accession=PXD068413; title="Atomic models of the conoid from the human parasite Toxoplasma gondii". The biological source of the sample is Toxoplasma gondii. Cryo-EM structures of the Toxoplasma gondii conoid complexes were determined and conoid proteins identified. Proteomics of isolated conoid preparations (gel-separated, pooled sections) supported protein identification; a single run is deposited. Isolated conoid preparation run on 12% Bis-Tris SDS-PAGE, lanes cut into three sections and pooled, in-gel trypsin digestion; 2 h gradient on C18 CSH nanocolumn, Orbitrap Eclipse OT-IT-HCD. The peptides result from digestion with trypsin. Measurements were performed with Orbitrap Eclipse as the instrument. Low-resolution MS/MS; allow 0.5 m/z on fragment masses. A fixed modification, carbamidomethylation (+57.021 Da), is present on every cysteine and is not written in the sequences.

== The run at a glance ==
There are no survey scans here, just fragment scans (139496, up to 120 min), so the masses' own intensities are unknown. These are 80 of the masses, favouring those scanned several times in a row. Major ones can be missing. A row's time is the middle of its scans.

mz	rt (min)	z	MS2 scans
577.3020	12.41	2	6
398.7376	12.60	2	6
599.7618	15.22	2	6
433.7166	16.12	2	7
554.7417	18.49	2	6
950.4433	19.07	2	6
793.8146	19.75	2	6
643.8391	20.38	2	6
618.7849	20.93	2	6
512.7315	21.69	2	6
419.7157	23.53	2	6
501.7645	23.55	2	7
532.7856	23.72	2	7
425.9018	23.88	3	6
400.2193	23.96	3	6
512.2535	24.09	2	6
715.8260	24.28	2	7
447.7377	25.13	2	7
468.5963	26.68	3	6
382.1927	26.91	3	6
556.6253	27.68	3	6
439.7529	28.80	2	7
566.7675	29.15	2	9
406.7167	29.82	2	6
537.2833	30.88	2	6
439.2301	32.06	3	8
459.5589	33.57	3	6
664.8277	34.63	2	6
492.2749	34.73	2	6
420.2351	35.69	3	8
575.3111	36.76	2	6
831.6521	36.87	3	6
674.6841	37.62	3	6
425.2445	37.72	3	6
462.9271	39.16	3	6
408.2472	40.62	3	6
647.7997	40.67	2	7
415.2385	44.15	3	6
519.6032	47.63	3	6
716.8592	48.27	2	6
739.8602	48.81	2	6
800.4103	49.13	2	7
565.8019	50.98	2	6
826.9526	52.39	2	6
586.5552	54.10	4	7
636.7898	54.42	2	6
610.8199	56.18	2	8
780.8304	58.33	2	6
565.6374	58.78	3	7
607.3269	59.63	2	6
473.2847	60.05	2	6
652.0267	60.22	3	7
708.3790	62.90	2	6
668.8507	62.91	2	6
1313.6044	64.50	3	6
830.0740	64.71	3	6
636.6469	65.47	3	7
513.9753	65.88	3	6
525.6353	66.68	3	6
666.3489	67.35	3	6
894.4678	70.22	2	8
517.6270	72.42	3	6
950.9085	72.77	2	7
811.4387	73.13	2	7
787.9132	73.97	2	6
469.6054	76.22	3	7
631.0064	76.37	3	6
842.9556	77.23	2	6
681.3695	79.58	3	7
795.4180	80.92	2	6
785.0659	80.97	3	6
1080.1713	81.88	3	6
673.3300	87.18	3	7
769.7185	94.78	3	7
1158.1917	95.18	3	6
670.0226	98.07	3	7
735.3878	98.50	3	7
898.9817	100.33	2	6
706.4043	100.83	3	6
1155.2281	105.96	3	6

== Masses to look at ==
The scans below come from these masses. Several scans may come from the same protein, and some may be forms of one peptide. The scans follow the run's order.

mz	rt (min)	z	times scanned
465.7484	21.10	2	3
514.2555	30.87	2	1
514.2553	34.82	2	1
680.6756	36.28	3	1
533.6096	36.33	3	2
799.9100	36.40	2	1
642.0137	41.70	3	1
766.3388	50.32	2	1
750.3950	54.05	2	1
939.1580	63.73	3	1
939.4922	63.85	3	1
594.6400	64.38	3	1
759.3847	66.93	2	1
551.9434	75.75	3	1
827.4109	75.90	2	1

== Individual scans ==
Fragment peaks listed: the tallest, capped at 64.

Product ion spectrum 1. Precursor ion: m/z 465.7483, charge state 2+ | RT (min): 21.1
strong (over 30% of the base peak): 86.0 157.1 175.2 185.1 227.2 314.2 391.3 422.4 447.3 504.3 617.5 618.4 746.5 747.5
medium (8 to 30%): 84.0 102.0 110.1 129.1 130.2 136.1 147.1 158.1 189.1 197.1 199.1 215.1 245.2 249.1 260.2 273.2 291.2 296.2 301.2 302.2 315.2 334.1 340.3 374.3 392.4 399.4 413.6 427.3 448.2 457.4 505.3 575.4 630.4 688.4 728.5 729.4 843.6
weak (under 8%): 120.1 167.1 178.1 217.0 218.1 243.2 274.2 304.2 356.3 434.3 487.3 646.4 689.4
Labelled peaks: y(1) 175.2, y(2) 304.2, y(3) 391.3, y(4) 504.3, y(5) 617.5, y(6) 746.5, y(7) 843.6, y(7)++ 422.4, b(2) 185.1, b(3) 314.2, b(4) 427.3, y(4)-NH3 487.3, y(6)-H2O 728.5, b(2)-H2O 167.1, b(3)-H2O 296.2, a(2) or y(1)-H2O 157.1, Imm-L/I 86.0, y(3) M+1 392.4, y(4) M+1 505.3, y(5) M+1 618.4, y(6) M+1 747.5
Possible identities:
1. SPEIISER (prob. 0.99)
From: Mitochondrial pyruvate carrier (TGME49_235880, A0A125YT77)

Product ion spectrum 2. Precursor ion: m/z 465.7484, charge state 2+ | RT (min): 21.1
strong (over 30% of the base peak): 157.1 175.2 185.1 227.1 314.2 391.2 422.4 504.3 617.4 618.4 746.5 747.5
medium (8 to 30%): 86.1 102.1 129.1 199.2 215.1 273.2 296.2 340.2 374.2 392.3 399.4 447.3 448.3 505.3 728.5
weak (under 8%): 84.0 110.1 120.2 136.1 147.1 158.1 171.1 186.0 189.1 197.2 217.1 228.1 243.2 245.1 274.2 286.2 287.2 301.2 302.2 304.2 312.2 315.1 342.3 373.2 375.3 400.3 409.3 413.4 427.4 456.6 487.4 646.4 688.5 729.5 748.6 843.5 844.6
Same precursor as scan 1 and at about the same time. Shared peaks include that scan's y(1), y(2), y(3), y(4), y(5), y(6), y(7) and y(7)++.
Labelled peaks: y(1) 175.2, y(2) 304.2, y(3) 391.2, y(4) 504.3, y(5) 617.4, y(6) 746.5, y(7) 843.5, y(7)++ 422.4, b(2) 185.1, b(3) 314.2, b(4) 427.4, y(2)-NH3 287.2, y(3)-H2O 373.2, y(3)-NH3 374.2, y(4)-NH3 487.4, y(6)-H2O 728.5, b(3)-H2O 296.2, b(4)-H2O 409.3, a(2) 157.1, Imm-L/I 86.1, y(3) M+1 392.3, y(4) M+1 505.3, y(5) M+1 618.4, y(6) M+1 747.5
Possible identities:
1. SPEIISER (prob. 0.99)
From: Mitochondrial pyruvate carrier (TGME49_235880, A0A125YT77)

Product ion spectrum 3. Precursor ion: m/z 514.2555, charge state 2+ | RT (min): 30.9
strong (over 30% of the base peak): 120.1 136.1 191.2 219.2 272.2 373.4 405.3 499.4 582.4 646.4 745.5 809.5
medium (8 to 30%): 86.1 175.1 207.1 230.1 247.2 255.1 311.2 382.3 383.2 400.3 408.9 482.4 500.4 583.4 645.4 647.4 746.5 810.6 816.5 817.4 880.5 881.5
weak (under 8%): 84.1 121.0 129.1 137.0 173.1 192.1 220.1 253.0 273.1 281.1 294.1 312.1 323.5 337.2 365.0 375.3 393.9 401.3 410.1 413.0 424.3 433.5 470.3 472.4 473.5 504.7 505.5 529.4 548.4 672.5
Labelled peaks: y(1) 175.1, y(2) 272.2, y(3) 400.3, y(4) 499.4, y(5) 646.4, y(6) 809.5, y(6)++ 405.3, y(7) 880.5, b(2) 219.2, b(3) 382.3, b(4) 529.4, y(2)-NH3 255.1, y(4)-NH3 482.4, a(2) 191.2, precursor-H2O++ 505.5, Imm-Y 136.1, y(3) M+1 401.3, y(4) M+1 500.4, y(5) M+1 647.4, y(6) M+1 810.6, y(7) M+1 881.5
Possible identities:
1. FAYM[+15.9949]VQPR (prob. 0.99)
From: Mitochondrial pyruvate carrier (TGME49_235880, A0A125YT77)

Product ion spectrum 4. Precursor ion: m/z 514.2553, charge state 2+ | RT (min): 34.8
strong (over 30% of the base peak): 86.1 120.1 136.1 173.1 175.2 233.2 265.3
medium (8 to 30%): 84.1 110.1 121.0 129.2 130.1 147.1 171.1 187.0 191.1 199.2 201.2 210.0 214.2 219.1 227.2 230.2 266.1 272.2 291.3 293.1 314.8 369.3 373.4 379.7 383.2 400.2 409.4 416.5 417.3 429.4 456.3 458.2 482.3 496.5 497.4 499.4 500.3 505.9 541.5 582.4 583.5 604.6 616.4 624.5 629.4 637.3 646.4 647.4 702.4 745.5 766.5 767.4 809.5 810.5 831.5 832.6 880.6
The same precursor as scan 3, but 4 min later. Recurring here: that scan's b(2), y(1), y(2), y(3), y(4), y(5), y(6) and y(7).
Labelled peaks: y(1) 175.2, y(2) 272.2, y(3) 400.2, y(4) 499.4, y(5) 646.4, y(6) 809.5, y(7) 880.6, b(2) 219.1, y(5)-NH3 629.4, b(2)-H2O 201.2, a(2) 191.1, Imm-Y 136.1, y(4) M+1 500.3, y(5) M+1 647.4, y(6) M+1 810.5
Possible identities:
1. FAYM[+15.9949]VQPR (prob. 0.99)
From: Mitochondrial pyruvate carrier (TGME49_235880, A0A125YT77)

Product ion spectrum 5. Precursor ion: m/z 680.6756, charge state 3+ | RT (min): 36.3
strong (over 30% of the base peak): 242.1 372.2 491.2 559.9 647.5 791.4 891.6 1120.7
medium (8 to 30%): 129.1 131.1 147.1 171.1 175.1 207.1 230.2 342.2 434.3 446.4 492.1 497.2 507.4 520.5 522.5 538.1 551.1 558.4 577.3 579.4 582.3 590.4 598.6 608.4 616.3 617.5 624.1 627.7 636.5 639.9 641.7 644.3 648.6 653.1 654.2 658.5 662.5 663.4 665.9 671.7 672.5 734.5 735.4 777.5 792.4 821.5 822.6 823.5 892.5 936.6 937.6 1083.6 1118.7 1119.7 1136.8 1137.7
Labelled peaks: y(1) 175.1, y(4) 434.3, y(5) 491.2, y(6) 590.4, y(7) 647.5, y(8) 734.5, y(9) 791.4, b(2) 242.1, b(8) 891.6, b(8)++ 446.4, b(9)++ 497.2, b(11) 1136.8, b(11)-H2O++ 559.9, y(5) M+1 492.1, y(8) M+1 735.4, y(9) M+1 792.4, b(8) M+1 892.5, b(11) M+1 1137.7
Possible identities:
1. LQQLHEAATSGLGSGVGSGDR (prob. 0.99)
From: General transcription factor TFIIB (TFIIB, A0A125YL74)

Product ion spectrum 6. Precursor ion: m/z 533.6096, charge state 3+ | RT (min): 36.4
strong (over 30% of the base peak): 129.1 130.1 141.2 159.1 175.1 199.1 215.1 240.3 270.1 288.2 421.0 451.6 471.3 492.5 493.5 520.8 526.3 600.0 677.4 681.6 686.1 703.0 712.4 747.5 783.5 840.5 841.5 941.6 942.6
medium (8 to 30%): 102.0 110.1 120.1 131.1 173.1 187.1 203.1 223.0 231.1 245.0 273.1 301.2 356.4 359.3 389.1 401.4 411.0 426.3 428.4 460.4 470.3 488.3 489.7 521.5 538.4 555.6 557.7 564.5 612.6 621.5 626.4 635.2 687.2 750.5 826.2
Labelled peaks: y(1) 175.1, y(4) 526.3, y(6) 712.4, y(7) 783.5, y(8) 840.5, y(8)++ 421.0, y(9) 941.6, y(9)++ 471.3, y(10)++ 520.8, y(11)++ 564.5, y(12)++ 600.0, b(2) 159.1, b(3) or y(2) 288.2, Imm-H 110.1, y(8) M+1 841.5, y(9) M+1 942.6
Possible identities:
1. ASEIASVTGAGEHTLR (prob. 0.98)
From: General transcription factor TFIIB (TFIIB, A0A125YL74)

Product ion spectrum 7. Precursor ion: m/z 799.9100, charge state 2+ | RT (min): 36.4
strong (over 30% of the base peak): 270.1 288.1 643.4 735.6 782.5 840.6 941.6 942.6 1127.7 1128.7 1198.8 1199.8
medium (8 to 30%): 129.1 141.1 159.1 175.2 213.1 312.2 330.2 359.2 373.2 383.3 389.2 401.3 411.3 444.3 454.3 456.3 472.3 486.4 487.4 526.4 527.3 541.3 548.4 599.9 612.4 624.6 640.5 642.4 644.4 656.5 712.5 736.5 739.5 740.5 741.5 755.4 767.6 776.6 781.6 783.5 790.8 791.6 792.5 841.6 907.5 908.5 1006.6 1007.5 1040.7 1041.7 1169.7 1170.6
Same neutral mass as scan 6, at another charge and at about the same time. Shared peaks include scan 6's b(2), y(1), y(4), y(6), y(7), y(8), y(9) and y(12)++.
Labelled peaks: y(1) 175.2, y(3) 389.2, y(4) 526.4, y(6) 712.5, y(7) 783.5, y(8) 840.6, y(9) 941.6, y(10) 1040.7, y(11) 1127.7, y(12) 1198.8, y(12)++ 599.9, b(2) 159.1, b(3) 288.1, b(4) 401.3, b(5) 472.3, b(2)-H2O 141.1, b(4)-H2O 383.3, b(5)-H2O 454.3, b(6)-H2O 541.3, b(7)-H2O 640.5, a(4) 373.2, a(5) 444.3, y(13)++ or b(14)++ 656.5, y(8) M+1 841.6, y(9) M+1 942.6, y(10) M+1 1041.7, y(11) M+1 1128.7, y(12) M+1 1199.8
Possible identities:
1. ASEIASVTGAGEHTLR (prob. 0.99)
From: General transcription factor TFIIB (TFIIB, A0A125YL74)

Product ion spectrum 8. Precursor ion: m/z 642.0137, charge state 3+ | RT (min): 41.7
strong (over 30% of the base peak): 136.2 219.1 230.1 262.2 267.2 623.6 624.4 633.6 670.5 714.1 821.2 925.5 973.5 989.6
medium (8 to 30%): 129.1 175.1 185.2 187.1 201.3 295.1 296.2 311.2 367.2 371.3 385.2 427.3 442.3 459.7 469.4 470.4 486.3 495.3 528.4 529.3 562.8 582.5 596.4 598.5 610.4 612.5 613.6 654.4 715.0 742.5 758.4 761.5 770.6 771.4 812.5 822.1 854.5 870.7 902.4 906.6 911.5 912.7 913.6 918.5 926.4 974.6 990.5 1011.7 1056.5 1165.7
Labelled peaks: y(1) 175.1, y(2) 262.2, y(11)++ 562.8, y(12)++ 598.5, y(14)++ 670.5, y(15)++ 714.1, y(16)++ 770.6, y(17)++ 821.2, y(18)++ 870.7, b(2) 185.2, b(4) 385.2, b(12)++ 528.4, b(14)++ 612.5, b(4)-H2O 367.2, b(7)-H2O 624.4
Possible identities:
1. IAVTLSGSAPSAPARPADSR (prob. 0.99)
From: General transcription factor TFIIB (TFIIB, A0A125YL74)

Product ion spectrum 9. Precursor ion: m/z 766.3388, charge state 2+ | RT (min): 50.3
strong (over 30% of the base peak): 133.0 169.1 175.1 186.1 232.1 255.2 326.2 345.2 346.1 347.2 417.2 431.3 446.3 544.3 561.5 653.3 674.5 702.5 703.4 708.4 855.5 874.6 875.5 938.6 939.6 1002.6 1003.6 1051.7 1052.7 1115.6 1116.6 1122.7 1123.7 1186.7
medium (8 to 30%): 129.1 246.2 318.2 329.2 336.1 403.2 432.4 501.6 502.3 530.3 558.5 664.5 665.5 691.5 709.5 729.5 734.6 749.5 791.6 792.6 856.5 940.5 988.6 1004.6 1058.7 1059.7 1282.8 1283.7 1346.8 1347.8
Labelled peaks: y(1) 175.1, y(2) 246.2, y(3) 347.2, y(4) 446.3, y(5) 561.5, y(6) 708.4, y(7) 855.5, y(8) 1002.6, y(9) 1115.6, y(9)++ 558.5, y(10) 1186.7, y(11) 1346.8, b(2) 186.1, b(3) 346.1, b(4) 417.2, b(5) 530.3, b(2)-NH3 169.1, a(3) 318.2, a(5) 502.3, b(3)-NH3 or y(3)-H2O 329.2, y(6) M+1 709.5, y(7) M+1 856.5, y(9) M+1 1116.6, y(11) M+1 1347.8
Possible identities:
1. GQCAIM[+15.9949]M[+15.9949]FDVTAR (prob. 0.99)
From: GTP-binding nuclear protein (TGME49_248340, A0A125YV46)

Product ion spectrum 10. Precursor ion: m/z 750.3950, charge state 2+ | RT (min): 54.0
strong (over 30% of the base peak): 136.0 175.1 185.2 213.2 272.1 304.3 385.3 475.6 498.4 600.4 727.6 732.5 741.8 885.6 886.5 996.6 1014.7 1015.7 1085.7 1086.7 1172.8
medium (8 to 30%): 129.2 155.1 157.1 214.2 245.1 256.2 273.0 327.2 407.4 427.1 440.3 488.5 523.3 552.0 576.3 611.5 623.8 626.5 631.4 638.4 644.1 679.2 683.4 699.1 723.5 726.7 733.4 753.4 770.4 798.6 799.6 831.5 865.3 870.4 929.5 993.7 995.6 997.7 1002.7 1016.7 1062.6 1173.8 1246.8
Labelled peaks: y(1) 175.1, y(2) 272.1, y(3) 385.3, y(4) 498.4, y(5) 626.5, y(6) 727.6, y(7) 798.6, y(8) 885.6, y(9) 1014.7, y(10) 1085.7, y(11) 1172.8, y(12)++ 644.1, b(11) 1002.7, y(1)-H2O 157.1, precursor-H2O++ 741.8, y(8) M+1 886.5, y(9) M+1 1015.7, y(10) M+1 1086.7, y(11) M+1 1173.8
Possible identities:
1. GGVNSAESATQLLPR (prob. 0.99)
From: General transcription factor TFIIB (TFIIB, A0A125YL74)

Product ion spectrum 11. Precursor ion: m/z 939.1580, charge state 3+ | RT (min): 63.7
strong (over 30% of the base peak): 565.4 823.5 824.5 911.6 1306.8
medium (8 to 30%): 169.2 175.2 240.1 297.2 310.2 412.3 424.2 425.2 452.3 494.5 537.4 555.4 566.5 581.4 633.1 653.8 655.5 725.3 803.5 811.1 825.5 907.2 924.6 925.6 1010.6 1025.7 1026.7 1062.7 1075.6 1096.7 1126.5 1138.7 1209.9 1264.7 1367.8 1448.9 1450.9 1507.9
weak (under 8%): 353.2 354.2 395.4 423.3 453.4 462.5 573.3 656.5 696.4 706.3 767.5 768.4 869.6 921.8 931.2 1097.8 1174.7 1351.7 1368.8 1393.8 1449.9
Labelled peaks: y(1) 175.2, y(6) 655.5, y(8) 823.5, y(8)++ 412.3, y(9) 924.6, y(10) 1025.7, y(11) 1096.7, y(13) 1264.7, y(13)++ 633.1, y(14) 1351.7, y(15) 1448.9, y(15)++ 725.3, y(24)++ 1126.5, b(3) 240.1, b(5) 452.3, b(6) 565.4, b(15) 1367.8, b(17)-H2O++ 767.5, a(6) 537.4, b(6) M+1 566.5, y(6) M+1 656.5, y(8) M+1 824.5, y(9) M+1 925.6, y(10) M+1 1026.7, y(11) M+1 1097.8, b(15) M+1 1368.8, y(15) M+1 1449.9
Possible identities:
1. AAPVLLPTGNSTSSAPSPAATTPAPSQAPR (prob. 0.90)
From: General transcription factor TFIIB (TFIIB, A0A125YL74)

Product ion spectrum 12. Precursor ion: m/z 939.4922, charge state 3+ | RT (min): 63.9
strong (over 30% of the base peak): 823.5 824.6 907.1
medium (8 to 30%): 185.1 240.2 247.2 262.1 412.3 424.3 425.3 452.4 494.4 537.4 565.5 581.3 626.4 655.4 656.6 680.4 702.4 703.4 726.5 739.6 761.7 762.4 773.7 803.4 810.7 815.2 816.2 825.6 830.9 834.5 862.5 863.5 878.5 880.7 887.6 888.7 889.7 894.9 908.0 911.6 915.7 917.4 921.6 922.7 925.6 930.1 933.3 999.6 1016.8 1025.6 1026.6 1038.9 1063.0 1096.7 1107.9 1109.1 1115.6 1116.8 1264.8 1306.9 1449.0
Labelled peaks: y(6) 655.4, y(7) 726.5, y(8) 823.5, y(8)++ 412.3, y(10) 1025.6, y(11) 1096.7, y(13) 1264.8, y(15) 1449.0, b(3) 240.2, b(5) 452.4, b(6) 565.5, b(18)-H2O++ 816.2, y(8) M+1 824.6
Possible identities:
1. AAPVLLPTGNSTSSAPSPAATTPAPSQAPR selected as M+1 (prob. 0.90)
From: General transcription factor TFIIB (TFIIB, A0A125YL74)

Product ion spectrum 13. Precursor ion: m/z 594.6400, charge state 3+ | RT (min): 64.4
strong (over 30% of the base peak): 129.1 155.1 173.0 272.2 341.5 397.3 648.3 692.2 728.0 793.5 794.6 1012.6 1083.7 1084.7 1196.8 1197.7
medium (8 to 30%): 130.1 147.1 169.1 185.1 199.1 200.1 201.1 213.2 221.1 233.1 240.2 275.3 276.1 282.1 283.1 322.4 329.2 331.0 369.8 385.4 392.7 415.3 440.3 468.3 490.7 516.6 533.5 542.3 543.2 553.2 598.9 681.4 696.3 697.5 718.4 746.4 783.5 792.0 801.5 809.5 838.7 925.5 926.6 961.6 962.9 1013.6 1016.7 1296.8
Labelled peaks: y(1) 147.1, y(2) 275.3, y(7) 925.5, y(8) 1012.6, y(9) 1083.7, y(9)++ 542.3, y(10) 1196.8, y(10)++ 598.9, y(11)++ 648.3, y(12)++ 692.2, y(14)++ 792.0, b(2) 129.1, b(3) 200.1, b(4) 329.2, y(9)-H2O++ 533.5, b(8)-H2O 681.4, b(8)-H2O++ 341.5, b(16)-H2O++ 809.5, y(8) M+1 1013.6, y(9) M+1 1084.7
Possible identities:
1. GAAEASVLASSWDYVKK (prob. 0.99)
From: Mitochondrial pyruvate carrier (TGME49_235880, A0A125YT77)

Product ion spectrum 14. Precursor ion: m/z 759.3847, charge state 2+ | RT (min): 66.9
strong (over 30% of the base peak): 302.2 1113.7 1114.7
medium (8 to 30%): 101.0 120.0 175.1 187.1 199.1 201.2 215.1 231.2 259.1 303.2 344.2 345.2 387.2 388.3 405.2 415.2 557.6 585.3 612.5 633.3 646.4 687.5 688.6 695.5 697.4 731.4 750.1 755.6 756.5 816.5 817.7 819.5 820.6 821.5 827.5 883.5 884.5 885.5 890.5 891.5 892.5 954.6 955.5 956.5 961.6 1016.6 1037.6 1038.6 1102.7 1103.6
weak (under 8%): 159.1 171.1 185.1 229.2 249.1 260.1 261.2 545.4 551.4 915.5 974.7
Labelled peaks: y(1) 175.1, y(3) 345.2, y(7) 687.5, y(8) 816.5, y(9) 915.5, y(10) 1016.6, y(11) 1113.7, y(11)++ 557.6, b(3) 405.2, b(2)-H2O 259.1, b(3)-H2O 387.2, b(5)-H2O 585.3, a(2) 249.1, y(6)-H2O or y(12)-H2O++ 612.5, y(7) M+1 688.6, y(8) M+1 817.7, y(11) M+1 1114.7
Possible identities:
1. EFQPTVEGGLDGLR (prob. 0.99)
From: General transcription factor TFIIB (TFIIB, A0A125YL74)

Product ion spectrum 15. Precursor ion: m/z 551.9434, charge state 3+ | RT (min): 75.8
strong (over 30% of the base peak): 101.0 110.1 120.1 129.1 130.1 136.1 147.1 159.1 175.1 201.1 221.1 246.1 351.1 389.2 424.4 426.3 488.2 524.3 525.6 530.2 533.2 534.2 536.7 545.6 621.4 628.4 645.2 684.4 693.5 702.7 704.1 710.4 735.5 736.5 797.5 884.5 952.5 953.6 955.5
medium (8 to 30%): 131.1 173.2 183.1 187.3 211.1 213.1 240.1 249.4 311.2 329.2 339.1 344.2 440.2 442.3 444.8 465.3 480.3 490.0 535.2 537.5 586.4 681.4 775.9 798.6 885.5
Relative to scan 13, the neutral mass is about 128.09 Da lighter. The peaks in common include scan 13's b(2), b(4) and y(1). Moved by the same mass: scan 13's y(7) to 797.5 (y(6) here), y(8) to 884.5 (y(7) here), y(9) to 955.5 (y(8) here).
Labelled peaks: y(1) 147.1, y(4) 524.3, y(5) 710.4, y(6) 797.5, y(7) 884.5, y(8) 955.5, b(2) 129.1, b(4) 329.2, b(7) 586.4, b(4)-H2O 311.2, b(8)-H2O 681.4, a(2) 101.0, Imm-Y 136.1, Imm-W 159.1, y(7) M+1 885.5
Possible identities:
1. GAAEASVLASSWDYVK (prob. 0.99)
From: Mitochondrial pyruvate carrier (TGME49_235880, A0A125YT77)

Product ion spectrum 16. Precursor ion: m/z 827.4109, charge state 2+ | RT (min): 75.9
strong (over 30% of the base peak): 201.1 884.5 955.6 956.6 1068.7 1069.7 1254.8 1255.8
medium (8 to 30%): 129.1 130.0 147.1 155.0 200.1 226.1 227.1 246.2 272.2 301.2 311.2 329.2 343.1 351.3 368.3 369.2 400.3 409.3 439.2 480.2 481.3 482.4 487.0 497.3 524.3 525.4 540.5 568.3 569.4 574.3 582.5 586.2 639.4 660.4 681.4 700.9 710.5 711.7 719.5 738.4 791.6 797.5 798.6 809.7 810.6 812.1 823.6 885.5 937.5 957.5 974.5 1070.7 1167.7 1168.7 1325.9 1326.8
Same neutral mass as scan 15, in a different charge state and at about the same time. Recurring here: scan 15's b(4), y(1), y(4), y(5), y(6), y(7) and y(8).
Labelled peaks: y(1) 147.1, y(2) 246.2, y(3) 409.3, y(4) 524.3, y(5) 710.5, y(6) 797.5, y(7) 884.5, y(8) 955.6, y(9) 1068.7, y(10) 1167.7, y(11) 1254.8, y(12) 1325.9, b(3) 200.1, b(4) 329.2, b(5) 400.3, y(8)-H2O 937.5, b(4)-H2O 311.2, b(7)-H2O 568.3, b(8)-H2O 681.4, a(4) 301.2, y(7) M+1 885.5, y(8) M+1 956.6, y(9) M+1 1069.7, y(11) M+1 1255.8, y(12) M+1 1326.8
Possible identities:
1. GAAEASVLASSWDYVK (prob. 0.99)
From: Mitochondrial pyruvate carrier (TGME49_235880, A0A125YT77)

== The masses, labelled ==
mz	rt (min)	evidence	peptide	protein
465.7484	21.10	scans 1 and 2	SPEIISER	Mitochondrial pyruvate carrier (A0A125YT77)
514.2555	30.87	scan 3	FAYM[+15.9949]VQPR	Mitochondrial pyruvate carrier (A0A125YT77)
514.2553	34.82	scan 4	FAYM[+15.9949]VQPR	Mitochondrial pyruvate carrier (A0A125YT77)
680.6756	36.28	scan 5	LQQLHEAATSGLGSGVGSGDR	TFIIB
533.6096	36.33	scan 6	ASEIASVTGAGEHTLR	TFIIB
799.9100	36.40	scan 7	ASEIASVTGAGEHTLR	TFIIB
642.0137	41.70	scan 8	IAVTLSGSAPSAPARPADSR	TFIIB
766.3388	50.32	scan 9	GQCAIM[+15.9949]M[+15.9949]FDVTAR	GTP-binding nuclear protein (A0A125YV46)
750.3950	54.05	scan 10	GGVNSAESATQLLPR	TFIIB
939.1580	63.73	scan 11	AAPVLLPTGNSTSSAPSPAATTPAPSQAPR	TFIIB
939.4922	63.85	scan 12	AAPVLLPTGNSTSSAPSPAATTPAPSQAPR selected as M+1	TFIIB
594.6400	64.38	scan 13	GAAEASVLASSWDYVKK	Mitochondrial pyruvate carrier (A0A125YT77)
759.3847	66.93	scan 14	EFQPTVEGGLDGLR	TFIIB
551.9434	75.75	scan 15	GAAEASVLASSWDYVK	Mitochondrial pyruvate carrier (A0A125YT77)
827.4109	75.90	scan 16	GAAEASVLASSWDYVK	Mitochondrial pyruvate carrier (A0A125YT77)

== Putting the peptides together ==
- Scans 1, 2, 3, 4, 13, 15 and 16: 4 peptides of Mitochondrial pyruvate carrier (TGME49_235880, A0A125YT77). These scans cover residues 51-67, 94-101 and 116-123 of its 160 residues.
- Scans 5, 6, 7, 8, 10, 11, 12 and 14: 6 peptides of General transcription factor TFIIB (TFIIB, A0A125YL74). These scans cover residues 9-28, 69-98, 210-230, 326-340, 398-413 and 430-443 of its 458 residues.